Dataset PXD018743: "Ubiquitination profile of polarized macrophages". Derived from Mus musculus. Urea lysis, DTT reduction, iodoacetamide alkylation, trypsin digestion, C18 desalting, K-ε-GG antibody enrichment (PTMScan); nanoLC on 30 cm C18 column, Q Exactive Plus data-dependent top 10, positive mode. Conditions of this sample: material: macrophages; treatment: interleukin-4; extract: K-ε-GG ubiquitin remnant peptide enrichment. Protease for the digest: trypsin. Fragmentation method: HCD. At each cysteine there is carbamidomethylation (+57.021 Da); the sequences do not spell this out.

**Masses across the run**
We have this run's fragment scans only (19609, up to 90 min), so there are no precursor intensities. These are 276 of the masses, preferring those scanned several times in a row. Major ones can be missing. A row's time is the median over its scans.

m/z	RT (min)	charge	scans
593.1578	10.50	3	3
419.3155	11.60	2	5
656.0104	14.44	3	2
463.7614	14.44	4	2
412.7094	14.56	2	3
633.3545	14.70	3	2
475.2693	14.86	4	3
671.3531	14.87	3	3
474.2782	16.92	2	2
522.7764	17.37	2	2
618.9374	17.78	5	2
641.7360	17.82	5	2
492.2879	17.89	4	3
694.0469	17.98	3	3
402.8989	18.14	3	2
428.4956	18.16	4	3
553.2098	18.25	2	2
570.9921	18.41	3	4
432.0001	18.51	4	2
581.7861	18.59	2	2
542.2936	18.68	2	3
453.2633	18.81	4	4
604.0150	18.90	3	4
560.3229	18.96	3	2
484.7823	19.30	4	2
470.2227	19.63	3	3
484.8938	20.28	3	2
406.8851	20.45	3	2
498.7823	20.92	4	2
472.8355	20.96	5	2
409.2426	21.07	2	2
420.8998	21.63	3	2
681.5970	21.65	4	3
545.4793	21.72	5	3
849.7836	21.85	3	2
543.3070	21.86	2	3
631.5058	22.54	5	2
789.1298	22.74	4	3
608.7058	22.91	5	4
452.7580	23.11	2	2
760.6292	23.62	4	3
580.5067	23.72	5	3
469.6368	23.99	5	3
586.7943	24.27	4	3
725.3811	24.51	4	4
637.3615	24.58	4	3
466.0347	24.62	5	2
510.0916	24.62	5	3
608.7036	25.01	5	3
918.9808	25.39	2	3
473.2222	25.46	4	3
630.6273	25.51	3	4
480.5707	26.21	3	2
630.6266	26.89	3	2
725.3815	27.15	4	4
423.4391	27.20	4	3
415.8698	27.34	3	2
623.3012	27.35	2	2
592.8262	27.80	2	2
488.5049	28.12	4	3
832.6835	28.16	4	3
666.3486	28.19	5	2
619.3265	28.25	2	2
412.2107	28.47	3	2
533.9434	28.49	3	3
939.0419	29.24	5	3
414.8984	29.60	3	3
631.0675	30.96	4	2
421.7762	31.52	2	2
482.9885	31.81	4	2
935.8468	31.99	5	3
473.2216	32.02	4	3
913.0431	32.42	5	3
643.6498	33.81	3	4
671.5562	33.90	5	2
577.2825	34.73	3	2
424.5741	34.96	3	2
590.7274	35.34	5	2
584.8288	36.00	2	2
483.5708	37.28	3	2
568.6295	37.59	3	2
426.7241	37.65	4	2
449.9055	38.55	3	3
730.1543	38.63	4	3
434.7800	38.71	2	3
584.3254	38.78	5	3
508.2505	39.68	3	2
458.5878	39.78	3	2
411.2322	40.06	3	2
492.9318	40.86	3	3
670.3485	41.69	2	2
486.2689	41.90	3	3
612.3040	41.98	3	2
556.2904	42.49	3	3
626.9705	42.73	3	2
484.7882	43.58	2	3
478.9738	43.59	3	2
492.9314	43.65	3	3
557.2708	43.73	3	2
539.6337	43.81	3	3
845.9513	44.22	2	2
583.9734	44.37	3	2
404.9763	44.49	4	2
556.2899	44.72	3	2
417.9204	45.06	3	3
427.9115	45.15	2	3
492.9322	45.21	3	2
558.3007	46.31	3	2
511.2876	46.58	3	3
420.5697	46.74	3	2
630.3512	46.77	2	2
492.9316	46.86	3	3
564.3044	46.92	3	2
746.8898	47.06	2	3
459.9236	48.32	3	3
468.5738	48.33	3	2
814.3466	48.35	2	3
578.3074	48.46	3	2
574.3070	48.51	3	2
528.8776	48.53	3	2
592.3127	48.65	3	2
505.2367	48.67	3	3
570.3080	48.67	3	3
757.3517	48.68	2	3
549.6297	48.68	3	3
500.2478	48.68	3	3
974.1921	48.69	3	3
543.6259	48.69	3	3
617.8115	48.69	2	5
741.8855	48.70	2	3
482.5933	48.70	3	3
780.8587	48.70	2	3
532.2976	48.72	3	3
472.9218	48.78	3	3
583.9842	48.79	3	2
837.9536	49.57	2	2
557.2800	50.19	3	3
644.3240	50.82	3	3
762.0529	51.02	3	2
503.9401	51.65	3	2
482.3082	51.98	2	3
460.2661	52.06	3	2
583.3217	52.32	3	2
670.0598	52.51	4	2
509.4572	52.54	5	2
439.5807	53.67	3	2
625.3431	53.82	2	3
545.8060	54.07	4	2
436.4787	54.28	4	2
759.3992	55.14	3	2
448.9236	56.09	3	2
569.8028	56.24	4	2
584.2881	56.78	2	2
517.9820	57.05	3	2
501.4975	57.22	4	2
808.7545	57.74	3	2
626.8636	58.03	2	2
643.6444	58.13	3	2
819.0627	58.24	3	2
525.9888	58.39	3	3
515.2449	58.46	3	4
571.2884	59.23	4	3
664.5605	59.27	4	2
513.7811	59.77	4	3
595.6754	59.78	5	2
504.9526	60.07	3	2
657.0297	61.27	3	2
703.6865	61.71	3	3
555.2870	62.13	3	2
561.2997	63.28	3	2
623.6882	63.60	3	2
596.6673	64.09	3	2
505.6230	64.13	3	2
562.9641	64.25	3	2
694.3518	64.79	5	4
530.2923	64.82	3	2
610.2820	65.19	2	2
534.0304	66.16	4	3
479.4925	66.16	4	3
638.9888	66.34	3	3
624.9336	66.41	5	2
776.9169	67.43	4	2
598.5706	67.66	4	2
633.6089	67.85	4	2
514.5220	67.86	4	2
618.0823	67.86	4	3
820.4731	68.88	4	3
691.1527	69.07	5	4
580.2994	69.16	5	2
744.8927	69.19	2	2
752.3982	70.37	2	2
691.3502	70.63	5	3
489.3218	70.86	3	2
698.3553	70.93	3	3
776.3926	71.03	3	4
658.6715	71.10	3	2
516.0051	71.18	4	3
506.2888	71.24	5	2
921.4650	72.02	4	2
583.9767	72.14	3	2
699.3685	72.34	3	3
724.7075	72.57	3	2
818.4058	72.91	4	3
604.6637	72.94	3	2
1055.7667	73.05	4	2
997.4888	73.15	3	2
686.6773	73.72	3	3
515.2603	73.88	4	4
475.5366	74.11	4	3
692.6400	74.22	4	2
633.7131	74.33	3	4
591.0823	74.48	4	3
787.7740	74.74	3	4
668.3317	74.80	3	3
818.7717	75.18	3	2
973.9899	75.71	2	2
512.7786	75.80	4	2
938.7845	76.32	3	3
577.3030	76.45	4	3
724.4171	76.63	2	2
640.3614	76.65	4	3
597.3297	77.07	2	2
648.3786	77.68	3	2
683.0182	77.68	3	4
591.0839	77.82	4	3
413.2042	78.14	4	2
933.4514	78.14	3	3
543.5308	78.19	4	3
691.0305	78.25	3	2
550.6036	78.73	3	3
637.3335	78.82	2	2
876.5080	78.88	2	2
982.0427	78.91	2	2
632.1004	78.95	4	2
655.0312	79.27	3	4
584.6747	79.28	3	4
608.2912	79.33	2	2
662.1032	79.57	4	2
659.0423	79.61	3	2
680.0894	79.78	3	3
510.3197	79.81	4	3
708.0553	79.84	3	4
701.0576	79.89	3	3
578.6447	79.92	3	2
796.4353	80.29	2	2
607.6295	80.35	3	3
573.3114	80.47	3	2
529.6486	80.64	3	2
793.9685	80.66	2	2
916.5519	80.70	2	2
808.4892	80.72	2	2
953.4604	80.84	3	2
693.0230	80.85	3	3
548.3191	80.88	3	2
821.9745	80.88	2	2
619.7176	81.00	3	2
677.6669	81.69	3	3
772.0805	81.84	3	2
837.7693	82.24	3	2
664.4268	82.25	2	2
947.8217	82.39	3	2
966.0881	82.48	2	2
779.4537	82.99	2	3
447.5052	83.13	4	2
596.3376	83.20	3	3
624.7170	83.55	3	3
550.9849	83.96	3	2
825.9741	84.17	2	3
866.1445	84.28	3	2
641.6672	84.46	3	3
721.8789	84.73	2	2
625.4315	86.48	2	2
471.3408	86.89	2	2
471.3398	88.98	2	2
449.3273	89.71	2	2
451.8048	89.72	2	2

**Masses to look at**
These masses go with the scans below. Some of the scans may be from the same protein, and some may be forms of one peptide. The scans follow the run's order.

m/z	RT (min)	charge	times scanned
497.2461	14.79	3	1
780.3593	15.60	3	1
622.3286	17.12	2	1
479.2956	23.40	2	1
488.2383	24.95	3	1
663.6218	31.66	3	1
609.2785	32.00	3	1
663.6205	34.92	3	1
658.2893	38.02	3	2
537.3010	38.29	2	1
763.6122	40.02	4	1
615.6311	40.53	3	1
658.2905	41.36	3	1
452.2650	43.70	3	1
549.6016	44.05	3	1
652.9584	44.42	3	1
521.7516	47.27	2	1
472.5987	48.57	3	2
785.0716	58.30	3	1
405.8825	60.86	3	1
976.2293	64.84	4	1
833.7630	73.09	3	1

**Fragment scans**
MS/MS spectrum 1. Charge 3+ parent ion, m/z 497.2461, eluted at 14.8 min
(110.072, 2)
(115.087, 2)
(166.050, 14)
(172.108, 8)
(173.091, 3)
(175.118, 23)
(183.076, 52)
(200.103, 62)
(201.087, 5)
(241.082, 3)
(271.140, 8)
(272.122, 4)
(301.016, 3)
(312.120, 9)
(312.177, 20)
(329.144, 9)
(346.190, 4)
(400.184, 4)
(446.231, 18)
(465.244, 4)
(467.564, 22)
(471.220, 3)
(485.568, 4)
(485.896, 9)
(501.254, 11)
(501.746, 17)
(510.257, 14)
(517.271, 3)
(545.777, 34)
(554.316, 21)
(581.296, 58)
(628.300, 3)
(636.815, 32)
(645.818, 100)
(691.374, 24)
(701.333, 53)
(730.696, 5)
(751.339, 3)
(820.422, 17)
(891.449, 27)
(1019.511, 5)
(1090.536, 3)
Proposed sequence: AQEAAQAEHK(gg)HR (confidence 0.99)
From: Kinetochore-associated protein 1 (Kntc1, Q8C3Y4)
Peak assignments:
(110.072, 2) = imm(H)
(115.087, 2) = n/a
(166.050, 14) = n/a
(172.108, 8) = a_2
(173.091, 3) = EA-CO internal
(175.118, 23) = y_1
(183.076, 52) = b_2-NH3
(200.103, 62) = b_2
(201.087, 5) = EA internal
(241.082, 3) = n/a
(271.140, 8) = AAQ internal
(272.122, 4) = EAA internal
(301.016, 3) = n/a
(312.120, 9) = b_3-NH3
(312.177, 20) = y_2
(329.144, 9) = b_3
(346.190, 4) = y_4++
(400.184, 4) = b_4
(446.231, 18) = y_6++
(465.244, 4) = n/a
(467.564, 22) = n/a
(471.220, 3) = b_5
(485.568, 4) = n/a
(485.896, 9) = n/a
(501.254, 11) = y_7-H2O++
(501.746, 17) = y_7-NH3++
(510.257, 14) = y_7++
(517.271, 3) = n/a
(545.777, 34) = y_8++
(554.316, 21) = y_3
(581.296, 58) = y_9++
(628.300, 3) = n/a
(636.815, 32) = y_10-H2O++
(645.818, 100) = y_10++
(691.374, 24) = y_4
(701.333, 53) = y_11-NH3++
(730.696, 5) = n/a
(751.339, 3) = n/a
(820.422, 17) = y_5
(891.449, 27) = y_6
(1019.511, 5) = y_7
(1090.536, 3) = n/a

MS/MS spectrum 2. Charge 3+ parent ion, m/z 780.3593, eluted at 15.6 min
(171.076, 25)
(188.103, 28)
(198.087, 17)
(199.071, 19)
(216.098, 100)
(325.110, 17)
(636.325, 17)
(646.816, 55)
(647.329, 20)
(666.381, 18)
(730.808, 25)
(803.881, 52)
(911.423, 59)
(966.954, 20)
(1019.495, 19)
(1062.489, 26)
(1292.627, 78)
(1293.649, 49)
Proposed sequence: NTSSQSQGDAAPESTK(gg)HQHSK (confidence 0.90)
From: Kinetochore-associated protein 1 (Kntc1, Q8C3Y4)
Peak assignments:
(171.076, 25) = n/a
(188.103, 28) = a_2
(198.087, 17) = b_2-H2O
(199.071, 19) = b_2-NH3
(216.098, 100) = b_2
(325.110, 17) = n/a
(636.325, 17) = y_5
(646.816, 55) = y_10++
(647.329, 20) = n/a
(666.381, 18) = n/a
(730.808, 25) = n/a
(803.881, 52) = y_14++
(911.423, 59) = y_16++
(966.954, 20) = y_17-NH3++
(1019.495, 19) = n/a
(1062.489, 26) = y_19++
(1292.627, 78) = y_10
(1293.649, 49) = n/a

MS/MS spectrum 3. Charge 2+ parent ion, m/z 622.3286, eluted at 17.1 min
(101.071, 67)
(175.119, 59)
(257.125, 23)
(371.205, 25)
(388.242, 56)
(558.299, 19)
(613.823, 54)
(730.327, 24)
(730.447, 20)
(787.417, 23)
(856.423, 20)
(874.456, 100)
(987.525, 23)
Proposed sequence: GAQLSGGQK(gg)QR (confidence 0.99)
From: ATP-dependent translocase ABCB1 (Abcb1b, P06795) (or a close relative)
Peak assignments:
(101.071, 67) = a_2
(175.119, 59) = y_1
(257.125, 23) = b_3
(371.205, 25) = QK(gg) internal
(388.242, 56) = n/a
(558.299, 19) = y_9++
(613.823, 54) = parent-NH3++
(730.327, 24) = n/a
(730.447, 20) = n/a
(787.417, 23) = y_6
(856.423, 20) = n/a
(874.456, 100) = y_7
(987.525, 23) = y_8

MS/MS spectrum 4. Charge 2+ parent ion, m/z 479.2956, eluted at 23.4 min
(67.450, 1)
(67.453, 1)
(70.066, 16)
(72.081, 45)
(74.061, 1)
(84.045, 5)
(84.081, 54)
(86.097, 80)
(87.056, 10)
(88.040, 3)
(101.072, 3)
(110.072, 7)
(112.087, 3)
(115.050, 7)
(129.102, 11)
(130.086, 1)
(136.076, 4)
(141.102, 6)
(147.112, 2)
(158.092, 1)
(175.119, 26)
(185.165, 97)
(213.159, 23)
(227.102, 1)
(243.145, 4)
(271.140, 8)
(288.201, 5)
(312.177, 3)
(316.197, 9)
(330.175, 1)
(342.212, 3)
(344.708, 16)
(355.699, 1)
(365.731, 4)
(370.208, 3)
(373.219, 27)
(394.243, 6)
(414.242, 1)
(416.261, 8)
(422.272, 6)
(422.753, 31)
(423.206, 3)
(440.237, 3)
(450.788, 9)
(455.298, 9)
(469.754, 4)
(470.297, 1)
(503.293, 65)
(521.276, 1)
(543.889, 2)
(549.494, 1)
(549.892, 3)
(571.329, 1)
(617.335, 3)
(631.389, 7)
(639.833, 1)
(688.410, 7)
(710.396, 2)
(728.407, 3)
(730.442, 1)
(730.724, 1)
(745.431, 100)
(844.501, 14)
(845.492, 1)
Proposed sequence: LVK(gg)SQLR (confidence 0.95)
From: Ras and Rab interactor 2 (Rin2, Q9D684)
Peak assignments:
(67.450, 1) = n/a
(67.453, 1) = n/a
(70.066, 16) = n/a
(72.081, 45) = imm(V)
(74.061, 1) = n/a
(84.045, 5) = imm(Q-NH3)
(84.081, 54) = n/a
(86.097, 80) = imm(L/I)
(87.056, 10) = n/a
(88.040, 3) = n/a
(101.072, 3) = imm(Q)
(110.072, 7) = n/a
(112.087, 3) = imm(R-NH3)
(115.050, 7) = n/a
(129.102, 11) = n/a
(130.086, 1) = n/a
(136.076, 4) = n/a
(141.102, 6) = n/a
(147.112, 2) = n/a
(158.092, 1) = y_1-NH3
(175.119, 26) = y_1
(185.165, 97) = a_2
(213.159, 23) = b_2
(227.102, 1) = n/a
(243.145, 4) = y_4-H2O++
(271.140, 8) = n/a
(288.201, 5) = y_2
(312.177, 3) = n/a
(316.197, 9) = n/a
(330.175, 1) = K(gg)S internal
(342.212, 3) = VK(gg) internal
(344.708, 16) = n/a
(355.699, 1) = n/a
(365.731, 4) = n/a
(370.208, 3) = n/a
(373.219, 27) = y_5++
(394.243, 6) = n/a
(414.242, 1) = y_6-NH3++
(416.261, 8) = y_3
(422.272, 6) = n/a
(422.753, 31) = y_6++
(423.206, 3) = n/a
(440.237, 3) = n/a
(450.788, 9) = n/a
(455.298, 9) = b_3
(469.754, 4) = n/a
(470.297, 1) = n/a
(503.293, 65) = y_4
(521.276, 1) = n/a
(543.889, 2) = n/a
(549.494, 1) = n/a
(549.892, 3) = n/a
(571.329, 1) = n/a
(617.335, 3) = n/a
(631.389, 7) = n/a
(639.833, 1) = n/a
(688.410, 7) = n/a
(710.396, 2) = n/a
(728.407, 3) = y_5-NH3
(730.442, 1) = n/a
(730.724, 1) = n/a
(745.431, 100) = y_5
(844.501, 14) = y_6
(845.492, 1) = n/a

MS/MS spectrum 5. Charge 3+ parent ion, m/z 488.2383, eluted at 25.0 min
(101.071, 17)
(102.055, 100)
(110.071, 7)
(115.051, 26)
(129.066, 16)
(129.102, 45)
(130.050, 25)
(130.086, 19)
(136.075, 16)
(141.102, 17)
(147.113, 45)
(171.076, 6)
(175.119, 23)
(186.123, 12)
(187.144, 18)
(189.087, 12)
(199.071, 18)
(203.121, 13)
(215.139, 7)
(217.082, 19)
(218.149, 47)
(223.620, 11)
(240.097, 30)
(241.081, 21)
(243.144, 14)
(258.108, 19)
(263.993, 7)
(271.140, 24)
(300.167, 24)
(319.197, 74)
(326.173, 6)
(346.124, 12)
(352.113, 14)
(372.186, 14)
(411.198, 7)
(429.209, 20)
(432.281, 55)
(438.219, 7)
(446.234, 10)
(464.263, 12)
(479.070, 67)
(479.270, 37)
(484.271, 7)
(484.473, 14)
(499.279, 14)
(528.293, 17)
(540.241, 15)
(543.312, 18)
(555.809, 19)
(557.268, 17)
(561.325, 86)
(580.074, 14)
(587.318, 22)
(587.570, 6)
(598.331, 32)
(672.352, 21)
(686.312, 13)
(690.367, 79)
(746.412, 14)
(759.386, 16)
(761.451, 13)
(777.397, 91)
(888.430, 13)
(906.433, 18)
Proposed sequence: GK(gg)EQESEELTAK (confidence 0.99)
From: Kinetochore protein Spc25 (Spc25, Q3UA16)
Peak assignments:
(101.071, 17) = imm(Q)
(102.055, 100) = imm(E)
(110.071, 7) = n/a
(115.051, 26) = n/a
(129.066, 16) = n/a
(129.102, 45) = y_1-H2O
(130.050, 25) = n/a
(130.086, 19) = y_1-NH3
(136.075, 16) = n/a
(141.102, 17) = n/a
(147.113, 45) = y_1
(171.076, 6) = n/a
(175.119, 23) = n/a
(186.123, 12) = n/a
(187.144, 18) = LT-CO internal
(189.087, 12) = ES-CO internal
(199.071, 18) = ES-H2O internal
(203.121, 13) = n/a
(215.139, 7) = LT internal
(217.082, 19) = ES internal
(218.149, 47) = y_2
(223.620, 11) = n/a
(240.097, 30) = EQ-H2O internal
(241.081, 21) = n/a
(243.144, 14) = n/a
(258.108, 19) = EQ internal
(263.993, 7) = n/a
(271.140, 24) = n/a
(300.167, 24) = b_2
(319.197, 74) = y_3
(326.173, 6) = n/a
(346.124, 12) = ESE internal
(352.113, 14) = n/a
(372.186, 14) = K(gg)E internal
(411.198, 7) = b_3-H2O
(429.209, 20) = b_3
(432.281, 55) = y_4
(438.219, 7) = n/a
(446.234, 10) = n/a
(464.263, 12) = n/a
(479.070, 67) = n/a
(479.270, 37) = n/a
(484.271, 7) = n/a
(484.473, 14) = n/a
(499.279, 14) = n/a
(528.293, 17) = n/a
(540.241, 15) = b_4-NH3
(543.312, 18) = y_5-H2O
(555.809, 19) = n/a
(557.268, 17) = b_4
(561.325, 86) = y_5
(580.074, 14) = n/a
(587.318, 22) = n/a
(587.570, 6) = n/a
(598.331, 32) = n/a
(672.352, 21) = y_6-H2O
(686.312, 13) = b_5
(690.367, 79) = y_6
(746.412, 14) = n/a
(759.386, 16) = y_7-H2O
(761.451, 13) = n/a
(777.397, 91) = y_7
(888.430, 13) = y_8-H2O
(906.433, 18) = y_8

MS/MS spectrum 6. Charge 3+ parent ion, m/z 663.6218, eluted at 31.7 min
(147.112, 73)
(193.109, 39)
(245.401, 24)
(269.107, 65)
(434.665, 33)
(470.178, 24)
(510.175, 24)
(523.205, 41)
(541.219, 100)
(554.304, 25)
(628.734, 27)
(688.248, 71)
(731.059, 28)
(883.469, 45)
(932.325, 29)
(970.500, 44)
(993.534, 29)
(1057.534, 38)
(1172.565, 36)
Proposed sequence: HMNSAM(ox)EDSSSK(gg)M(ox)FLK (confidence 0.99)
From: Lysosomal-associated transmembrane protein 5 (Laptm5, Q61168)
Peak assignments:
(147.112, 73) = y_1
(193.109, 39) = n/a
(245.401, 24) = n/a
(269.107, 65) = b_2
(434.665, 33) = n/a
(470.178, 24) = b_4
(510.175, 24) = b_9++
(523.205, 41) = b_5-H2O
(541.219, 100) = b_5
(554.304, 25) = y_4
(628.734, 27) = n/a
(688.248, 71) = b_6
(731.059, 28) = n/a
(883.469, 45) = y_6
(932.325, 29) = b_8
(970.500, 44) = y_7
(993.534, 29) = y_8-CH4SO
(1057.534, 38) = y_8
(1172.565, 36) = y_9

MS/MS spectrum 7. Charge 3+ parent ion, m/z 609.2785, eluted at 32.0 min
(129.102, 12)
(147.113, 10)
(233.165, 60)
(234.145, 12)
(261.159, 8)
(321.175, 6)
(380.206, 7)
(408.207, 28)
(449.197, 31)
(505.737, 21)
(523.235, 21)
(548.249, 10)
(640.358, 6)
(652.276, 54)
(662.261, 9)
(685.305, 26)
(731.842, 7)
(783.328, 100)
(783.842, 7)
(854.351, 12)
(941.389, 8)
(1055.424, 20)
Proposed sequence: FLK(gg)HMNSAMEDSSSK (confidence 0.99)
From: Lysosomal-associated transmembrane protein 5 (Laptm5, Q61168)
Peak assignments:
(129.102, 12) = y_1-H2O
(147.113, 10) = y_1
(233.165, 60) = a_2
(234.145, 12) = y_2
(261.159, 8) = b_2
(321.175, 6) = y_3
(380.206, 7) = K(gg)H internal
(408.207, 28) = y_4
(449.197, 31) = n/a
(505.737, 21) = n/a
(523.235, 21) = y_5
(548.249, 10) = n/a
(640.358, 6) = b_4
(652.276, 54) = y_6
(662.261, 9) = y_12++
(685.305, 26) = n/a
(731.842, 7) = n/a
(783.328, 100) = y_7
(783.842, 7) = n/a
(854.351, 12) = y_8
(941.389, 8) = y_9
(1055.424, 20) = y_10

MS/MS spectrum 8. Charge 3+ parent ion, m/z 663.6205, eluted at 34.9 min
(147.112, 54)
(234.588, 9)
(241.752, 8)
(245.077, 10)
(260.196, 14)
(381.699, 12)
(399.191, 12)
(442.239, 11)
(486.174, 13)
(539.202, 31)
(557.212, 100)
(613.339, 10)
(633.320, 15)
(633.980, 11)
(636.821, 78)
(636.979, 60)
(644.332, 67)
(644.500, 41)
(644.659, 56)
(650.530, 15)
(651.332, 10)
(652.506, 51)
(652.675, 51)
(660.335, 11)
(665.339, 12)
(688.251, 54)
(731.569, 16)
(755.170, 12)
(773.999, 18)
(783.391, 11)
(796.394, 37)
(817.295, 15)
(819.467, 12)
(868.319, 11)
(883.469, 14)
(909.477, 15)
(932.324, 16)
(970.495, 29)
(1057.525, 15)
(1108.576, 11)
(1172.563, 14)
Same precursor as scan 6, but 3 min later. A modification may sit on another residue here, which would move the fragments between the two sites. The peaks in common include that scan's b_6, b_8, y_1, y_6, y_7, y_8 and y_9.
Proposed sequence: HM(ox)NSAMEDSSSK(gg)M(ox)FLK (confidence 0.99)
From: Lysosomal-associated transmembrane protein 5 (Laptm5, Q61168)
Peak assignments:
(147.112, 54) = y_1
(234.588, 9) = b_4-H2O++
(241.752, 8) = n/a
(245.077, 10) = n/a
(260.196, 14) = y_2
(381.699, 12) = n/a
(399.191, 12) = n/a
(442.239, 11) = y_6++
(486.174, 13) = b_4
(539.202, 31) = b_5-H2O
(557.212, 100) = b_5
(613.339, 10) = n/a
(633.320, 15) = n/a
(633.980, 11) = n/a
(636.821, 78) = n/a
(636.979, 60) = n/a
(644.332, 67) = n/a
(644.500, 41) = n/a
(644.659, 56) = n/a
(650.530, 15) = n/a
(651.332, 10) = n/a
(652.506, 51) = n/a
(652.675, 51) = n/a
(660.335, 11) = n/a
(665.339, 12) = n/a
(688.251, 54) = b_6
(731.569, 16) = n/a
(755.170, 12) = n/a
(773.999, 18) = n/a
(783.391, 11) = n/a
(796.394, 37) = n/a
(817.295, 15) = b_7
(819.467, 12) = y_6-CH4SO
(868.319, 11) = b_8-CH4SO
(883.469, 14) = y_6
(909.477, 15) = n/a
(932.324, 16) = b_8
(970.495, 29) = y_7
(1057.525, 15) = y_8
(1108.576, 11) = n/a
(1172.563, 14) = y_9

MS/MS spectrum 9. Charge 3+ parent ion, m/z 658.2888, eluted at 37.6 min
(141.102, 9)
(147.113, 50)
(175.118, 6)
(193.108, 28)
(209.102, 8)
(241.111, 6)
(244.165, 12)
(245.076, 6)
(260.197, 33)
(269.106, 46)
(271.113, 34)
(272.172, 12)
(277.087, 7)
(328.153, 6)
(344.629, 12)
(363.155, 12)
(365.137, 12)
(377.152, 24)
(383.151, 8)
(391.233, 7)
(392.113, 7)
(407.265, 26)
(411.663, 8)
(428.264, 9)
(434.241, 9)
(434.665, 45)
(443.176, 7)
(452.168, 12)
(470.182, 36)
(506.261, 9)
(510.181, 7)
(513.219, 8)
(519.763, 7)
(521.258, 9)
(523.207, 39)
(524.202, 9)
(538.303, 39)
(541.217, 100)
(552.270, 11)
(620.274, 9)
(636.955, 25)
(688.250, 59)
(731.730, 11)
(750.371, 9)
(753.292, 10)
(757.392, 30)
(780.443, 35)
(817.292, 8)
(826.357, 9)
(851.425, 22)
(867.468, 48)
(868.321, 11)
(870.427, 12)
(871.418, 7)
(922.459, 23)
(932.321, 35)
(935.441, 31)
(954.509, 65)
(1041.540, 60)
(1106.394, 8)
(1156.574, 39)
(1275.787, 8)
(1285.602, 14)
Compared with scan 8, this peptide measures about 16.00 Da lighter. The peaks in common include scan 8's b_6, b_7, b_8, y_1 and y_2. Moved by the same mass, divided by the ion's charge: that scan's b_4 to 470.182, b_5 to 541.217, y_6 to 867.468, y_6++ to 434.241, y_7 to 954.509.
Proposed sequence: HMNSAM(ox)EDSSSK(gg)MFLK (confidence 0.99)
From: Lysosomal-associated transmembrane protein 5 (Laptm5, Q61168)
Peak assignments:
(141.102, 9) = n/a
(147.113, 50) = y_1
(175.118, 6) = n/a
(193.108, 28) = n/a
(209.102, 8) = n/a
(241.111, 6) = a_2
(244.165, 12) = n/a
(245.076, 6) = ED internal
(260.197, 33) = y_2
(269.106, 46) = b_2
(271.113, 34) = b_5++
(272.172, 12) = n/a
(277.087, 7) = M(ox)E internal
(328.153, 6) = n/a
(344.629, 12) = b_6++
(363.155, 12) = n/a
(365.137, 12) = b_3-H2O
(377.152, 24) = n/a
(383.151, 8) = b_3
(391.233, 7) = n/a
(392.113, 7) = M(ox)ED internal
(407.265, 26) = y_3
(411.663, 8) = n/a
(428.264, 9) = n/a
(434.241, 9) = y_6++
(434.665, 45) = n/a
(443.176, 7) = n/a
(452.168, 12) = b_4-H2O
(470.182, 36) = b_4
(506.261, 9) = n/a
(510.181, 7) = b_9++
(513.219, 8) = a_5
(519.763, 7) = n/a
(521.258, 9) = n/a
(523.207, 39) = b_5-H2O
(524.202, 9) = n/a
(538.303, 39) = y_4
(541.217, 100) = b_5
(552.270, 11) = n/a
(620.274, 9) = n/a
(636.955, 25) = parent-CH4SO+++
(688.250, 59) = b_6
(731.730, 11) = n/a
(750.371, 9) = n/a
(753.292, 10) = b_7-CH4SO
(757.392, 30) = n/a
(780.443, 35) = y_5
(817.292, 8) = b_7
(826.357, 9) = n/a
(851.425, 22) = n/a
(867.468, 48) = y_6
(868.321, 11) = b_8-CH4SO
(870.427, 12) = n/a
(871.418, 7) = n/a
(922.459, 23) = n/a
(932.321, 35) = b_8
(935.441, 31) = n/a
(954.509, 65) = y_7
(1041.540, 60) = y_8
(1106.394, 8) = b_10
(1156.574, 39) = y_9
(1275.787, 8) = n/a
(1285.602, 14) = y_10

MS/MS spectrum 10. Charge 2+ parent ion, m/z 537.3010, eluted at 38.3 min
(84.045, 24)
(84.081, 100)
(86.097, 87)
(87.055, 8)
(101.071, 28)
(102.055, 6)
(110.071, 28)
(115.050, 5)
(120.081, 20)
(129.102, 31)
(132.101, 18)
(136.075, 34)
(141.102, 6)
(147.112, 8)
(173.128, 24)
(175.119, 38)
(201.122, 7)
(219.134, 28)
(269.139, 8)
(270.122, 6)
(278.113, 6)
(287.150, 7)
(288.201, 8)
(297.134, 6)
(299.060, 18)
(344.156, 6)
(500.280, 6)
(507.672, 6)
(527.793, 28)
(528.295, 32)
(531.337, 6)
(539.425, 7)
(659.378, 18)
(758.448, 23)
Proposed sequence: SIDVIEK(gg)R (confidence 0.80)
From: Nuclear autoantigenic sperm protein (Nasp, Q99MD9), if the peptide is right
Peak assignments:
(84.045, 24) = imm(E-H2O)
(84.081, 100) = n/a
(86.097, 87) = imm(L/I)
(87.055, 8) = n/a
(101.071, 28) = n/a
(102.055, 6) = imm(E)
(110.071, 28) = n/a
(115.050, 5) = n/a
(120.081, 20) = n/a
(129.102, 31) = n/a
(132.101, 18) = n/a
(136.075, 34) = n/a
(141.102, 6) = n/a
(147.112, 8) = n/a
(173.128, 24) = a_2
(175.119, 38) = y_1
(201.122, 7) = b_2
(219.134, 28) = n/a
(269.139, 8) = n/a
(270.122, 6) = n/a
(278.113, 6) = n/a
(287.150, 7) = n/a
(288.201, 8) = n/a
(297.134, 6) = n/a
(299.060, 18) = n/a
(344.156, 6) = n/a
(500.280, 6) = n/a
(507.672, 6) = n/a
(527.793, 28) = n/a
(528.295, 32) = b_5
(531.337, 6) = n/a
(539.425, 7) = n/a
(659.378, 18) = y_4
(758.448, 23) = y_5

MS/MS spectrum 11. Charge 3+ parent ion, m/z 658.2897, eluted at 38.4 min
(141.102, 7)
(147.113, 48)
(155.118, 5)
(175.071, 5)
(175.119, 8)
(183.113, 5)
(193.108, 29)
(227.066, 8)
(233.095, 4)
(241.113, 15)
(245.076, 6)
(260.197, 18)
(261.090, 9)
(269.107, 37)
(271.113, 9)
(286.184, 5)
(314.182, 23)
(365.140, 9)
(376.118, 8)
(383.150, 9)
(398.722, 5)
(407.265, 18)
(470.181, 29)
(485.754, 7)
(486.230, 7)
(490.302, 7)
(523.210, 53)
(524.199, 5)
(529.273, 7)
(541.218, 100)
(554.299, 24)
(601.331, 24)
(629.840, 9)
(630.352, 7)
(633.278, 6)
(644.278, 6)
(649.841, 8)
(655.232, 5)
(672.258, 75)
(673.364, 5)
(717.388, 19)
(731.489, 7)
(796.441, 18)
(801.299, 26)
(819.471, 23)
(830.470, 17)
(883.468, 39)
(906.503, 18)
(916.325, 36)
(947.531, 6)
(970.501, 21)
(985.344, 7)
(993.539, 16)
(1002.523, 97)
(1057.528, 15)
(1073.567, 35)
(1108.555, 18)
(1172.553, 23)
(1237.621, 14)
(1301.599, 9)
The same precursor as scan 9. A modification may sit on another residue here, which would move the fragments between the two sites. The peaks in common include that scan's b_2, b_3, b_4, b_5, b_5++, y_1, y_2 and y_3.
Proposed sequence: HMNSAMEDSSSK(gg)M(ox)FLK (confidence 0.99)
From: Lysosomal-associated transmembrane protein 5 (Laptm5, Q61168)
Peak assignments:
(141.102, 7) = n/a
(147.113, 48) = y_1
(155.118, 5) = n/a
(175.071, 5) = SS internal
(175.119, 8) = n/a
(183.113, 5) = n/a
(193.108, 29) = n/a
(227.066, 8) = ED-H2O internal
(233.095, 4) = ME-CO internal
(241.113, 15) = a_2
(245.076, 6) = ED internal
(260.197, 18) = y_2
(261.090, 9) = ME internal
(269.107, 37) = b_2
(271.113, 9) = b_5++
(286.184, 5) = n/a
(314.182, 23) = n/a
(365.140, 9) = b_3-H2O
(376.118, 8) = MED internal
(383.150, 9) = b_3
(398.722, 5) = y_5++
(407.265, 18) = y_3
(470.181, 29) = b_4
(485.754, 7) = y_7++
(486.230, 7) = n/a
(490.302, 7) = y_4-CH4SO
(523.210, 53) = b_5-H2O
(524.199, 5) = n/a
(529.273, 7) = y_8++
(541.218, 100) = b_5
(554.299, 24) = y_4
(601.331, 24) = n/a
(629.840, 9) = n/a
(630.352, 7) = n/a
(633.278, 6) = n/a
(644.278, 6) = n/a
(649.841, 8) = n/a
(655.232, 5) = b_6-NH3
(672.258, 75) = b_6
(673.364, 5) = n/a
(717.388, 19) = n/a
(731.489, 7) = n/a
(796.441, 18) = y_5
(801.299, 26) = b_7
(819.471, 23) = y_6-CH4SO
(830.470, 17) = n/a
(883.468, 39) = y_6
(906.503, 18) = y_7-CH4SO
(916.325, 36) = b_8
(947.531, 6) = n/a
(970.501, 21) = y_7
(985.344, 7) = b_9-H2O
(993.539, 16) = y_8-CH4SO
(1002.523, 97) = n/a
(1057.528, 15) = y_8
(1073.567, 35) = n/a
(1108.555, 18) = y_9-CH4SO
(1172.553, 23) = y_9
(1237.621, 14) = n/a
(1301.599, 9) = y_10

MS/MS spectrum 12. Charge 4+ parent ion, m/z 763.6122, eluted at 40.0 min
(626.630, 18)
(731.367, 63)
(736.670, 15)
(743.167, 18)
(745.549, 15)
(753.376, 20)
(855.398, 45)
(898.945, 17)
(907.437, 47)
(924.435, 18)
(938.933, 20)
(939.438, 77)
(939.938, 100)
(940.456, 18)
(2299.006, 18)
Proposed sequence: none found

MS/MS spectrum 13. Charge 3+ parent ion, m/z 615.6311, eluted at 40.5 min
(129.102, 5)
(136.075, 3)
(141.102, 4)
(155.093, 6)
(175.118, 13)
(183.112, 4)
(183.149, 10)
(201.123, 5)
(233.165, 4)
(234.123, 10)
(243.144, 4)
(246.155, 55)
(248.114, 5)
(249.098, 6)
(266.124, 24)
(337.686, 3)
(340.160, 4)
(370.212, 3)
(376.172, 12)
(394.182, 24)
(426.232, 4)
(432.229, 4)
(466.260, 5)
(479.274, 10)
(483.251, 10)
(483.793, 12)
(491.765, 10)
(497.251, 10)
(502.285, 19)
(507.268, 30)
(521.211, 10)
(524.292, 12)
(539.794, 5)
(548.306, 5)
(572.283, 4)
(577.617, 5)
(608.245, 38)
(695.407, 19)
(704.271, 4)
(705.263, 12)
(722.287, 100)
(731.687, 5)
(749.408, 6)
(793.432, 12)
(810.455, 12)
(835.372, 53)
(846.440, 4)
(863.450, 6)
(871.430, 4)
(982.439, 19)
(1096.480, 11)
Proposed sequence: HQQIK(gg)NFLNSCDAR (confidence 0.99)
From: Kinetochore-associated protein 1 (Kntc1, Q8C3Y4)
Peak assignments:
(129.102, 5) = n/a
(136.075, 3) = n/a
(141.102, 4) = n/a
(155.093, 6) = n/a
(175.118, 13) = y_1
(183.112, 4) = n/a
(183.149, 10) = n/a
(201.123, 5) = n/a
(233.165, 4) = n/a
(234.123, 10) = n/a
(243.144, 4) = n/a
(246.155, 55) = y_2
(248.114, 5) = b_2-H2O
(249.098, 6) = b_2-NH3
(266.124, 24) = b_2
(337.686, 3) = n/a
(340.160, 4) = n/a
(370.212, 3) = n/a
(376.172, 12) = b_3-H2O
(394.182, 24) = b_3
(426.232, 4) = n/a
(432.229, 4) = b_6++
(466.260, 5) = n/a
(479.274, 10) = a_4
(483.251, 10) = n/a
(483.793, 12) = n/a
(491.765, 10) = n/a
(497.251, 10) = b_7-NH3++
(502.285, 19) = n/a
(507.268, 30) = b_4
(521.211, 10) = y_4
(524.292, 12) = n/a
(539.794, 5) = n/a
(548.306, 5) = n/a
(572.283, 4) = n/a
(577.617, 5) = n/a
(608.245, 38) = y_5
(695.407, 19) = n/a
(704.271, 4) = y_6-H2O
(705.263, 12) = y_6-NH3
(722.287, 100) = y_6
(731.687, 5) = n/a
(749.408, 6) = b_5
(793.432, 12) = n/a
(810.455, 12) = n/a
(835.372, 53) = y_7
(846.440, 4) = n/a
(863.450, 6) = b_6
(871.430, 4) = n/a
(982.439, 19) = y_8
(1096.480, 11) = y_9

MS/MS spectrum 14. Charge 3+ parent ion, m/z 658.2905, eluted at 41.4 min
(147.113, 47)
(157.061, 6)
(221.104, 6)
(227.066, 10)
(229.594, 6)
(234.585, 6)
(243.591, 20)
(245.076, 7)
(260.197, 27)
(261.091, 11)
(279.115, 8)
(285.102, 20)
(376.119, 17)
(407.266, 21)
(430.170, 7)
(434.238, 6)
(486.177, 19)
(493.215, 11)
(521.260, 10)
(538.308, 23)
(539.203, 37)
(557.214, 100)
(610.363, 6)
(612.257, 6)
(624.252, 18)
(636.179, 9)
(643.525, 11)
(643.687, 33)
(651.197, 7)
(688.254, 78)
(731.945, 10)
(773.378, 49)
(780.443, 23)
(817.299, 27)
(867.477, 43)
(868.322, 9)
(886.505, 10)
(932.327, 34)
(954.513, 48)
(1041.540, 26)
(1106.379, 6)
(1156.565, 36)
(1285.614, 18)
The same precursor as scan 11, but 3 min later. A modification may sit on another residue here, which would move the fragments between the two sites. Recurring here: scan 11's y_1, y_2 and y_3.
Proposed sequence: HM(ox)NSAMEDSSSK(gg)MFLK (confidence 0.99)
From: Lysosomal-associated transmembrane protein 5 (Laptm5, Q61168)
Peak assignments:
(147.113, 47) = y_1
(157.061, 6) = n/a
(221.104, 6) = b_2-CH4SO
(227.066, 10) = ED-H2O internal
(229.594, 6) = n/a
(234.585, 6) = b_4-H2O++
(243.591, 20) = b_4++
(245.076, 7) = ED internal
(260.197, 27) = y_2
(261.091, 11) = ME internal
(279.115, 8) = MF internal
(285.102, 20) = b_2
(376.119, 17) = MED internal
(407.266, 21) = y_3
(430.170, 7) = n/a
(434.238, 6) = y_6++
(486.177, 19) = b_4
(493.215, 11) = b_5-CH4SO
(521.260, 10) = n/a
(538.308, 23) = y_4
(539.203, 37) = b_5-H2O
(557.214, 100) = b_5
(610.363, 6) = n/a
(612.257, 6) = n/a
(624.252, 18) = b_6-CH4SO
(636.179, 9) = n/a
(643.525, 11) = n/a
(643.687, 33) = n/a
(651.197, 7) = n/a
(688.254, 78) = b_6
(731.945, 10) = n/a
(773.378, 49) = n/a
(780.443, 23) = y_5
(817.299, 27) = b_7
(867.477, 43) = y_6
(868.322, 9) = b_8-CH4SO
(886.505, 10) = n/a
(932.327, 34) = b_8
(954.513, 48) = y_7
(1041.540, 26) = y_8
(1106.379, 6) = b_10
(1156.565, 36) = y_9
(1285.614, 18) = y_10

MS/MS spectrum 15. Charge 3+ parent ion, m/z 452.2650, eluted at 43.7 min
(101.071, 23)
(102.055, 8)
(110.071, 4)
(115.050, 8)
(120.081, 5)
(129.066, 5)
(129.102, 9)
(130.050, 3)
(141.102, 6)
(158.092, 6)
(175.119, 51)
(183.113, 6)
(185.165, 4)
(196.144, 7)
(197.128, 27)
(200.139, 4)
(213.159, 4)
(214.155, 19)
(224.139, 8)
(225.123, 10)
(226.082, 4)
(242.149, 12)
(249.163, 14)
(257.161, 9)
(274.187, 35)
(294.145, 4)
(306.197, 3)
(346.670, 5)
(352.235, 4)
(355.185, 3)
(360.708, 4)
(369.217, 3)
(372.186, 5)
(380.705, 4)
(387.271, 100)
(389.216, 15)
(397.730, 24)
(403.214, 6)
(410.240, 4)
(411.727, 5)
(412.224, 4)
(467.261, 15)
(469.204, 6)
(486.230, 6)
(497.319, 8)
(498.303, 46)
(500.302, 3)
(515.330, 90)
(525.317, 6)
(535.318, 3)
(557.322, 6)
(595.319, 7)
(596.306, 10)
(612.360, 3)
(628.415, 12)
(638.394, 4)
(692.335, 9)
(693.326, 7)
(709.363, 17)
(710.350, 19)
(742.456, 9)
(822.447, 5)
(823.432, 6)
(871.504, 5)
Proposed sequence: QLK(gg)ENLQLVR (confidence 0.99)
From: Ras and Rab interactor 2 (Rin2, Q9D684)
Peak assignments:
(101.071, 23) = a_1
(102.055, 8) = imm(E)
(110.071, 4) = n/a
(115.050, 8) = n/a
(120.081, 5) = n/a
(129.066, 5) = n/a
(129.102, 9) = n/a
(130.050, 3) = n/a
(141.102, 6) = n/a
(158.092, 6) = y_1-NH3
(175.119, 51) = y_1
(183.113, 6) = n/a
(185.165, 4) = LV-CO internal
(196.144, 7) = n/a
(197.128, 27) = n/a
(200.139, 4) = n/a
(213.159, 4) = LV internal
(214.155, 19) = a_2
(224.139, 8) = b_2-H2O
(225.123, 10) = b_2-NH3
(226.082, 4) = n/a
(242.149, 12) = b_2
(249.163, 14) = n/a
(257.161, 9) = y_2-NH3
(274.187, 35) = y_2
(294.145, 4) = n/a
(306.197, 3) = y_5-NH3++
(346.670, 5) = n/a
(352.235, 4) = n/a
(355.185, 3) = b_5-H2O++
(360.708, 4) = n/a
(369.217, 3) = n/a
(372.186, 5) = K(gg)E internal
(380.705, 4) = n/a
(387.271, 100) = y_3
(389.216, 15) = n/a
(397.730, 24) = n/a
(403.214, 6) = n/a
(410.240, 4) = n/a
(411.727, 5) = b_6-H2O++
(412.224, 4) = n/a
(467.261, 15) = b_3-NH3
(469.204, 6) = n/a
(486.230, 6) = K(gg)EN internal
(497.319, 8) = y_4-H2O
(498.303, 46) = y_4-NH3
(500.302, 3) = n/a
(515.330, 90) = y_4
(525.317, 6) = n/a
(535.318, 3) = n/a
(557.322, 6) = y_8++
(595.319, 7) = b_4-H2O
(596.306, 10) = b_4-NH3
(612.360, 3) = n/a
(628.415, 12) = y_5
(638.394, 4) = n/a
(692.335, 9) = n/a
(693.326, 7) = n/a
(709.363, 17) = b_5-H2O
(710.350, 19) = b_5-NH3
(742.456, 9) = y_6
(822.447, 5) = b_6-H2O
(823.432, 6) = b_6-NH3
(871.504, 5) = y_7

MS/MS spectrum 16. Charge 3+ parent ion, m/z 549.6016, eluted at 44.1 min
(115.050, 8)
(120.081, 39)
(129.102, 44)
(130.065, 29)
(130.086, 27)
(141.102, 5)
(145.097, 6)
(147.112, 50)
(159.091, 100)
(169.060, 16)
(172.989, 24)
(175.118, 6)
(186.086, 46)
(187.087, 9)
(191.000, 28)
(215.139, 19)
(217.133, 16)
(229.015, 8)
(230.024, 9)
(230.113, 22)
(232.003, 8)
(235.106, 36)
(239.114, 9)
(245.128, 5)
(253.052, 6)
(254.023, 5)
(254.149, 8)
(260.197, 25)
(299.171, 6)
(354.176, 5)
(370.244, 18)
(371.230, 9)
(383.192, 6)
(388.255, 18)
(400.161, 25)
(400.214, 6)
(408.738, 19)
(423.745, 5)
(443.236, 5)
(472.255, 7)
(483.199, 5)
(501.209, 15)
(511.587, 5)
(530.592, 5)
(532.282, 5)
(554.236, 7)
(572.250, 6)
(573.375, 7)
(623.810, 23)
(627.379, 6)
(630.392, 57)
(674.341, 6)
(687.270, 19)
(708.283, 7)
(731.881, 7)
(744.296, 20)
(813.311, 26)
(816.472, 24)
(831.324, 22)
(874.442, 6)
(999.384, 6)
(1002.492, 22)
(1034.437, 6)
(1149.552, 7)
Proposed sequence: DFHTADGSWK(gg)QLK (confidence 0.99)
From: Ras and Rab interactor 2 (Rin2, Q9D684)
Peak assignments:
(115.050, 8) = n/a
(120.081, 39) = imm(F)
(129.102, 44) = y_1-H2O
(130.065, 29) = n/a
(130.086, 27) = y_1-NH3
(141.102, 5) = n/a
(145.097, 6) = n/a
(147.112, 50) = y_1
(159.091, 100) = imm(W)
(169.060, 16) = n/a
(172.989, 24) = n/a
(175.118, 6) = n/a
(186.086, 46) = n/a
(187.087, 9) = n/a
(191.000, 28) = n/a
(215.139, 19) = n/a
(217.133, 16) = n/a
(229.015, 8) = n/a
(230.024, 9) = n/a
(230.113, 22) = n/a
(232.003, 8) = n/a
(235.106, 36) = a_2
(239.114, 9) = HT internal
(245.128, 5) = n/a
(253.052, 6) = n/a
(254.023, 5) = n/a
(254.149, 8) = n/a
(260.197, 25) = y_2
(299.171, 6) = n/a
(354.176, 5) = n/a
(370.244, 18) = y_3-H2O
(371.230, 9) = y_3-NH3
(383.192, 6) = n/a
(388.255, 18) = y_3
(400.161, 25) = b_3
(400.214, 6) = n/a
(408.738, 19) = y_5++
(423.745, 5) = n/a
(443.236, 5) = n/a
(472.255, 7) = y_7-NH3++
(483.199, 5) = b_4-H2O
(501.209, 15) = b_4
(511.587, 5) = n/a
(530.592, 5) = n/a
(532.282, 5) = n/a
(554.236, 7) = b_5-H2O
(572.250, 6) = b_5
(573.375, 7) = n/a
(623.810, 23) = n/a
(627.379, 6) = n/a
(630.392, 57) = y_4
(674.341, 6) = n/a
(687.270, 19) = b_6
(708.283, 7) = n/a
(731.881, 7) = n/a
(744.296, 20) = b_7
(813.311, 26) = b_8-H2O
(816.472, 24) = y_5
(831.324, 22) = b_8
(874.442, 6) = n/a
(999.384, 6) = b_9-H2O
(1002.492, 22) = n/a
(1034.437, 6) = n/a
(1149.552, 7) = n/a

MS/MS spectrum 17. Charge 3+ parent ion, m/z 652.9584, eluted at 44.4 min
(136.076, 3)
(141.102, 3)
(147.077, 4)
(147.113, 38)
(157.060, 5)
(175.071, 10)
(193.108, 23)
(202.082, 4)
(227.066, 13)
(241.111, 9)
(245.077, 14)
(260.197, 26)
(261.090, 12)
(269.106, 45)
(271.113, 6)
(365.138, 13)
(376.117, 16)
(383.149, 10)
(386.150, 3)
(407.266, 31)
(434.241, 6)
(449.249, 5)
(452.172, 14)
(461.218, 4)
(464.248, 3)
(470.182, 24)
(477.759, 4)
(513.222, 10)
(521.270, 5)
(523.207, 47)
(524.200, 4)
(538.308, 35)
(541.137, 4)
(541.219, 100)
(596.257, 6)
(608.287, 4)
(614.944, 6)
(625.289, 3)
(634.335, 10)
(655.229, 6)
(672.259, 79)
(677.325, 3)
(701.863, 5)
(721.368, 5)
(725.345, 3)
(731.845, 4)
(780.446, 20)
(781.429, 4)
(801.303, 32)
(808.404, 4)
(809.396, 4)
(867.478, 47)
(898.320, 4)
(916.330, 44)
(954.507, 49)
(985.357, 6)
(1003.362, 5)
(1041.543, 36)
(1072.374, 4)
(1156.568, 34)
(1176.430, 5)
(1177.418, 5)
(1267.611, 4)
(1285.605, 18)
Compared with scan 9, the neutral mass is about 15.99 Da lighter. Shared peaks include scan 9's y_4, y_5, y_6, y_6++, y_7, y_8, y_9 and y_10. Shifted by that mass: that scan's b_6 to 672.259, b_7 to 801.303, b_8 to 916.330.
Proposed sequence: HMNSAMEDSSSK(gg)MFLK (confidence 0.99)
From: Lysosomal-associated transmembrane protein 5 (Laptm5, Q61168)
Peak assignments:
(136.076, 3) = n/a
(141.102, 3) = n/a
(147.077, 4) = SS-CO internal
(147.113, 38) = y_1
(157.060, 5) = SS-H2O internal
(175.071, 10) = SS internal
(193.108, 23) = n/a
(202.082, 4) = NS internal
(227.066, 13) = ED-H2O internal
(241.111, 9) = a_2
(245.077, 14) = ED internal
(260.197, 26) = y_2
(261.090, 12) = ME internal
(269.106, 45) = b_2
(271.113, 6) = b_5++
(365.138, 13) = b_3-H2O
(376.117, 16) = MED internal
(383.149, 10) = b_3
(386.150, 3) = n/a
(407.266, 31) = y_3
(434.241, 6) = y_6++
(449.249, 5) = n/a
(452.172, 14) = b_4-H2O
(461.218, 4) = SK(gg)M internal
(464.248, 3) = n/a
(470.182, 24) = b_4
(477.759, 4) = y_7++
(513.222, 10) = a_5
(521.270, 5) = y_8++
(523.207, 47) = b_5-H2O
(524.200, 4) = n/a
(538.308, 35) = y_4
(541.137, 4) = n/a
(541.219, 100) = b_5
(596.257, 6) = n/a
(608.287, 4) = SK(gg)MF internal
(614.944, 6) = n/a
(625.289, 3) = n/a
(634.335, 10) = K(gg)MFL internal
(655.229, 6) = b_6-NH3
(672.259, 79) = b_6
(677.325, 3) = n/a
(701.863, 5) = n/a
(721.368, 5) = n/a
(725.345, 3) = n/a
(731.845, 4) = n/a
(780.446, 20) = y_5
(781.429, 4) = n/a
(801.303, 32) = b_7
(808.404, 4) = n/a
(809.396, 4) = n/a
(867.478, 47) = y_6
(898.320, 4) = b_8-H2O
(916.330, 44) = b_8
(954.507, 49) = y_7
(985.357, 6) = b_9-H2O
(1003.362, 5) = b_9
(1041.543, 36) = y_8
(1072.374, 4) = b_10-H2O
(1156.568, 34) = y_9
(1176.430, 5) = n/a
(1177.418, 5) = b_11
(1267.611, 4) = y_10-H2O
(1285.605, 18) = y_10

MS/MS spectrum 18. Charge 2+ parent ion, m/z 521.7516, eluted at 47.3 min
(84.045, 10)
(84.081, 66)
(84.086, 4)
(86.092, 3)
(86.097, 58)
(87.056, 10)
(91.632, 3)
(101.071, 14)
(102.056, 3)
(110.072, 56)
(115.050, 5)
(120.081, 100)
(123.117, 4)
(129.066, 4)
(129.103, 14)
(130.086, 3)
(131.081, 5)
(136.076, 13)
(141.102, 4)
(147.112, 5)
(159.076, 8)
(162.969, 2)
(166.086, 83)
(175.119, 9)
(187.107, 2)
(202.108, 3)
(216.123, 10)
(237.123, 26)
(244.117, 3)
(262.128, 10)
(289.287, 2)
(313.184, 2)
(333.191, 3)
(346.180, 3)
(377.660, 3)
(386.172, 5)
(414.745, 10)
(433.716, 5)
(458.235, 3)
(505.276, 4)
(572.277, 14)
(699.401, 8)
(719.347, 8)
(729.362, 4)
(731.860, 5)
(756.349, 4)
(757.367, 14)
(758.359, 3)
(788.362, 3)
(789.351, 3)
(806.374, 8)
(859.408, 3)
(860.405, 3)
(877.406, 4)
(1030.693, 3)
Proposed sequence: K(gg)TNNFSAF (confidence 0.99)
From: Kinetochore protein Spc25 (Spc25, Q3UA16)
Peak assignments:
(84.045, 10) = n/a
(84.081, 66) = n/a
(84.086, 4) = n/a
(86.092, 3) = n/a
(86.097, 58) = n/a
(87.056, 10) = imm(N)
(91.632, 3) = n/a
(101.071, 14) = n/a
(102.056, 3) = n/a
(110.072, 56) = n/a
(115.050, 5) = n/a
(120.081, 100) = imm(F)
(123.117, 4) = n/a
(129.066, 4) = n/a
(129.103, 14) = n/a
(130.086, 3) = n/a
(131.081, 5) = n/a
(136.076, 13) = n/a
(141.102, 4) = n/a
(147.112, 5) = n/a
(159.076, 8) = n/a
(162.969, 2) = n/a
(166.086, 83) = y_1
(175.119, 9) = n/a
(187.107, 2) = n/a
(202.108, 3) = n/a
(216.123, 10) = n/a
(237.123, 26) = y_2
(244.117, 3) = n/a
(262.128, 10) = n/a
(289.287, 2) = n/a
(313.184, 2) = n/a
(333.191, 3) = n/a
(346.180, 3) = n/a
(377.660, 3) = n/a
(386.172, 5) = n/a
(414.745, 10) = n/a
(433.716, 5) = n/a
(458.235, 3) = b_3
(505.276, 4) = n/a
(572.277, 14) = b_4
(699.401, 8) = n/a
(719.347, 8) = b_5
(729.362, 4) = n/a
(731.860, 5) = n/a
(756.349, 4) = n/a
(757.367, 14) = n/a
(758.359, 3) = n/a
(788.362, 3) = b_6-H2O
(789.351, 3) = b_6-NH3
(806.374, 8) = b_6
(859.408, 3) = b_7-H2O
(860.405, 3) = b_7-H2O 13C
(877.406, 4) = b_7
(1030.693, 3) = n/a

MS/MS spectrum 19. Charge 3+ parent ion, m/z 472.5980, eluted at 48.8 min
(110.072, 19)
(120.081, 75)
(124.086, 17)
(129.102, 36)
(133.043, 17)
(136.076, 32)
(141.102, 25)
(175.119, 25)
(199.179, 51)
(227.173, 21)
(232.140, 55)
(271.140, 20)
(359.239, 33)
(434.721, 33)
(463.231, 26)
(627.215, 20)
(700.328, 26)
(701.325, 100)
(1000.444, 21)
Proposed sequence: none found

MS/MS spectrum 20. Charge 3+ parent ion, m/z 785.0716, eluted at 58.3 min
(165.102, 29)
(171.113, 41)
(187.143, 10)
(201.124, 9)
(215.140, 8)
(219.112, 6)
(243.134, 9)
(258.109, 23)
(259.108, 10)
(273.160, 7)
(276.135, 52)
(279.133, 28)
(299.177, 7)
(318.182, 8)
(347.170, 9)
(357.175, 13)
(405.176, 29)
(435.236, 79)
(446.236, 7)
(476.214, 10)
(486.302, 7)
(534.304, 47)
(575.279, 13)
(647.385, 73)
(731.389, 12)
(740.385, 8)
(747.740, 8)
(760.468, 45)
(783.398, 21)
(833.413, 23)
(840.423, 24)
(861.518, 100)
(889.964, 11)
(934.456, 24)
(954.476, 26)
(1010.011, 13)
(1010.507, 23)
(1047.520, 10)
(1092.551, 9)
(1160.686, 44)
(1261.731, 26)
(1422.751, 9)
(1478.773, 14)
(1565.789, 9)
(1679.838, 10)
Proposed sequence: VAFQEVNSGCTGK(gg)TLLVRPY (confidence 0.99)
From: Ras and Rab interactor 2 (Rin2, Q9D684)
Peak assignments:
(165.102, 29) = n/a
(171.113, 41) = b_2
(187.143, 10) = TL-CO internal
(201.124, 9) = n/a
(215.140, 8) = TL internal
(219.112, 6) = AF internal
(243.134, 9) = n/a
(258.109, 23) = QE internal
(259.108, 10) = n/a
(273.160, 7) = n/a
(276.135, 52) = FQ internal
(279.133, 28) = y_2
(299.177, 7) = n/a
(318.182, 8) = b_3
(347.170, 9) = AFQ internal
(357.175, 13) = QEV internal
(405.176, 29) = FQE internal
(435.236, 79) = y_3
(446.236, 7) = b_4
(476.214, 10) = AFQE internal
(486.302, 7) = n/a
(534.304, 47) = y_4
(575.279, 13) = b_5
(647.385, 73) = y_5
(731.389, 12) = y_12-NH3++
(740.385, 8) = n/a
(747.740, 8) = n/a
(760.468, 45) = y_6
(783.398, 21) = y_13++
(833.413, 23) = n/a
(840.423, 24) = y_14++
(861.518, 100) = y_7
(889.964, 11) = y_15++
(934.456, 24) = n/a
(954.476, 26) = y_16++
(1010.011, 13) = y_17-NH3++
(1010.507, 23) = y_17-NH3++ 13C
(1047.520, 10) = n/a
(1092.551, 9) = n/a
(1160.686, 44) = y_9
(1261.731, 26) = y_10
(1422.751, 9) = n/a
(1478.773, 14) = y_12
(1565.789, 9) = y_13
(1679.838, 10) = y_14

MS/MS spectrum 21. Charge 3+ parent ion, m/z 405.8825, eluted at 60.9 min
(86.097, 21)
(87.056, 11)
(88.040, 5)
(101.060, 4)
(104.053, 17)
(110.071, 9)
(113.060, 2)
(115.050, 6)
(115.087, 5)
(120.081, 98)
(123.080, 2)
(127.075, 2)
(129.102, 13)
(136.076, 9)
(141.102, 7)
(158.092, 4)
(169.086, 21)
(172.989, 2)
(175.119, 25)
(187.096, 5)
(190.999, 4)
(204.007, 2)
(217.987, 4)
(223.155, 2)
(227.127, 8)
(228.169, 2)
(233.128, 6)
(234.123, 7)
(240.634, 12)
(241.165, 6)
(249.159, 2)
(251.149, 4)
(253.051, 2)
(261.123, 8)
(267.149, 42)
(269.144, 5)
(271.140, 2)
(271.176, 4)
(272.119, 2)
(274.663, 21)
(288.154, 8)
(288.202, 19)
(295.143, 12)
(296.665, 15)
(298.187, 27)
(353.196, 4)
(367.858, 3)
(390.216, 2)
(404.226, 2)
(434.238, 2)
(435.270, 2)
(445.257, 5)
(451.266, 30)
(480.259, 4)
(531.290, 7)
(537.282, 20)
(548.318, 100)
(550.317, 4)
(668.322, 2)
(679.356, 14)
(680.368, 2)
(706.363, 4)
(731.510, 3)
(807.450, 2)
Proposed sequence: FFK(gg)MPYLR (confidence 0.99)
From: Lysosomal-associated transmembrane protein 5 (Laptm5, Q61168)
Peak assignments:
(86.097, 21) = imm(L/I)
(87.056, 11) = n/a
(88.040, 5) = n/a
(101.060, 4) = n/a
(104.053, 17) = imm(M)
(110.071, 9) = n/a
(113.060, 2) = n/a
(115.050, 6) = n/a
(115.087, 5) = n/a
(120.081, 98) = imm(F)
(123.080, 2) = n/a
(127.075, 2) = n/a
(129.102, 13) = n/a
(136.076, 9) = imm(Y)
(141.102, 7) = n/a
(158.092, 4) = y_1-NH3
(169.086, 21) = n/a
(172.989, 2) = n/a
(175.119, 25) = y_1
(187.096, 5) = n/a
(190.999, 4) = n/a
(204.007, 2) = n/a
(217.987, 4) = n/a
(223.155, 2) = n/a
(227.127, 8) = n/a
(228.169, 2) = n/a
(233.128, 6) = PY-CO internal
(234.123, 7) = n/a
(240.634, 12) = n/a
(241.165, 6) = n/a
(249.159, 2) = n/a
(251.149, 4) = n/a
(253.051, 2) = n/a
(261.123, 8) = PY internal
(267.149, 42) = a_2
(269.144, 5) = b_3++
(271.140, 2) = n/a
(271.176, 4) = y_2-NH3
(272.119, 2) = n/a
(274.663, 21) = y_4++
(288.154, 8) = n/a
(288.202, 19) = y_2
(295.143, 12) = b_2
(296.665, 15) = n/a
(298.187, 27) = n/a
(353.196, 4) = n/a
(367.858, 3) = n/a
(390.216, 2) = FK(gg) internal
(404.226, 2) = n/a
(434.238, 2) = y_3-NH3
(435.270, 2) = n/a
(445.257, 5) = n/a
(451.266, 30) = y_3
(480.259, 4) = n/a
(531.290, 7) = y_4-NH3
(537.282, 20) = b_3
(548.318, 100) = y_4
(550.317, 4) = n/a
(668.322, 2) = b_4
(679.356, 14) = y_5
(680.368, 2) = n/a
(706.363, 4) = n/a
(731.510, 3) = n/a
(807.450, 2) = n/a

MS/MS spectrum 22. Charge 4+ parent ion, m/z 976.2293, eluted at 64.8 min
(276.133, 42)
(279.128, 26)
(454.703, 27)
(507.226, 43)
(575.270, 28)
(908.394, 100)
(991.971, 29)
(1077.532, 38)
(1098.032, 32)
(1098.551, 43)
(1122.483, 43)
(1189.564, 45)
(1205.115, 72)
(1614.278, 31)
Proposed sequence: VAFQEVNSGCTGK(gg)TLLVRPYITTEDVCQLCAEK selected as M+1 (confidence 0.60)
From: Ras and Rab interactor 2 (Rin2, Q9D684), if the peptide is right
Peak assignments:
(276.133, 42) = FQ internal
(279.128, 26) = n/a
(454.703, 27) = y_7++
(507.226, 43) = y_4
(575.270, 28) = n/a
(908.394, 100) = y_7
(991.971, 29) = y_16++
(1077.532, 38) = n/a
(1098.032, 32) = y_18++
(1098.551, 43) = n/a
(1122.483, 43) = y_9
(1189.564, 45) = n/a
(1205.115, 72) = y_20++
(1614.278, 31) = y_27++

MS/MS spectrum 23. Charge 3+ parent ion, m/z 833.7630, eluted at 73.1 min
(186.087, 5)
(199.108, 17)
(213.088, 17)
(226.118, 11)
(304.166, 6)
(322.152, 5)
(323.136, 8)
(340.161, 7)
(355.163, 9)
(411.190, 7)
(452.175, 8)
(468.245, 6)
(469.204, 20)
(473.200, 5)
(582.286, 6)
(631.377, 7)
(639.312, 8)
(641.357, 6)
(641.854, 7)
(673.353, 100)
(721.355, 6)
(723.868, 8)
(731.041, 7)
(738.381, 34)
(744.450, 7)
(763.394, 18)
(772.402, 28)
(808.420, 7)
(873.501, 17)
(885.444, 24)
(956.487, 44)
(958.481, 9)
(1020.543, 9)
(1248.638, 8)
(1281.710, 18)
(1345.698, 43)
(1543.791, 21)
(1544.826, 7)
Proposed sequence: NPQELGVFAPTPDLM(ox)ELEK(gg)IK (confidence 0.99)
From: Ras and Rab interactor 2 (Rin2, Q9D684)
Peak assignments:
(186.087, 5) = n/a
(199.108, 17) = PT internal
(213.088, 17) = PD internal
(226.118, 11) = PQ internal
(304.166, 6) = GVF internal
(322.152, 5) = b_3-H2O
(323.136, 8) = b_3-NH3
(340.161, 7) = b_3
(355.163, 9) = PQE internal
(411.190, 7) = n/a
(452.175, 8) = b_4-NH3
(468.245, 6) = PQEL internal
(469.204, 20) = b_4
(473.200, 5) = n/a
(582.286, 6) = b_5
(631.377, 7) = y_4
(639.312, 8) = b_6
(641.357, 6) = y_10-CH4SO++
(641.854, 7) = y_10-CH4SO++ 13C
(673.353, 100) = y_10++
(721.355, 6) = b_7-NH3
(723.868, 8) = y_11++
(731.041, 7) = n/a
(738.381, 34) = b_7
(744.450, 7) = y_5
(763.394, 18) = y_12-H2O++
(772.402, 28) = y_12++
(808.420, 7) = n/a
(873.501, 17) = y_6
(885.444, 24) = b_8
(956.487, 44) = b_9
(958.481, 9) = n/a
(1020.543, 9) = y_7
(1248.638, 8) = y_9
(1281.710, 18) = n/a
(1345.698, 43) = y_10
(1543.791, 21) = y_12
(1544.826, 7) = n/a

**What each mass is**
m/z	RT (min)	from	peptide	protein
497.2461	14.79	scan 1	AQEAAQAEHK(gg)HR	Kntc1
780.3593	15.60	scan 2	NTSSQSQGDAAPESTK(gg)HQHSK	Kntc1
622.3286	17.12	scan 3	GAQLSGGQK(gg)QR	Abcb1b (or a close relative)
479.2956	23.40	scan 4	LVK(gg)SQLR	Rin2
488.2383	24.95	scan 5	GK(gg)EQESEELTAK	Spc25
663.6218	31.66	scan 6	HMNSAM(ox)EDSSSK(gg)M(ox)FLK	Laptm5
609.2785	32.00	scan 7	FLK(gg)HMNSAMEDSSSK	Laptm5
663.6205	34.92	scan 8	HM(ox)NSAMEDSSSK(gg)M(ox)FLK	Laptm5
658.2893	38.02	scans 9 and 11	HMNSAM(ox)EDSSSK(gg)MFLK	Laptm5
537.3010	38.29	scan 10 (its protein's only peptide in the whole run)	SIDVIEK(gg)R (uncertain)	Nasp, if the peptide is right (rests on one peptide)
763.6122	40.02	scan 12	not assigned	-
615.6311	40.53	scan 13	HQQIK(gg)NFLNSCDAR	Kntc1
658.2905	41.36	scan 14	HM(ox)NSAMEDSSSK(gg)MFLK	Laptm5
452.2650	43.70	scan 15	QLK(gg)ENLQLVR	Rin2
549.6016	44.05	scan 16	DFHTADGSWK(gg)QLK	Rin2
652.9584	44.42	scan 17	HMNSAMEDSSSK(gg)MFLK	Laptm5
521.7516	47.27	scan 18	K(gg)TNNFSAF	Spc25
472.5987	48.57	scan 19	not assigned	-
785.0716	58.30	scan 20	VAFQEVNSGCTGK(gg)TLLVRPY	Rin2
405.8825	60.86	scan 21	FFK(gg)MPYLR	Laptm5
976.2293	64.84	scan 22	VAFQEVNSGCTGK(gg)TLLVRPYITTEDVCQLCAEK selected as M+1 (uncertain)	Rin2, if the peptide is right
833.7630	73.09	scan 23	NPQELGVFAPTPDLM(ox)ELEK(gg)IK	Rin2

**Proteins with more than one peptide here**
- Scans 1, 2 and 13: 3 peptides of Kinetochore-associated protein 1 (Kntc1, Q8C3Y4). These scans cover residues 1022-1033, 1472-1492 and 2088-2101 of its 2207 residues.
- Scans 4, 15, 16, 20 and 23: 5 peptides of Ras and Rab interactor 2 (Rin2, Q9D684). These scans cover residues 501-507, 622-641, 644-664 and 802-821 of its 903 residues. Scan 22 may belong here too.
- Scans 5 and 18: 2 peptides of Kinetochore protein Spc25 (Spc25, Q3UA16). These scans cover residues 93-104 and 205-212 of its 226 residues.
- Scans 6, 7, 8, 9, 11, 14, 17 and 21: 3 peptides of Lysosomal-associated transmembrane protein 5 (Laptm5, Q61168). These scans cover residues 52-59 and 214-232 of its 261 residues.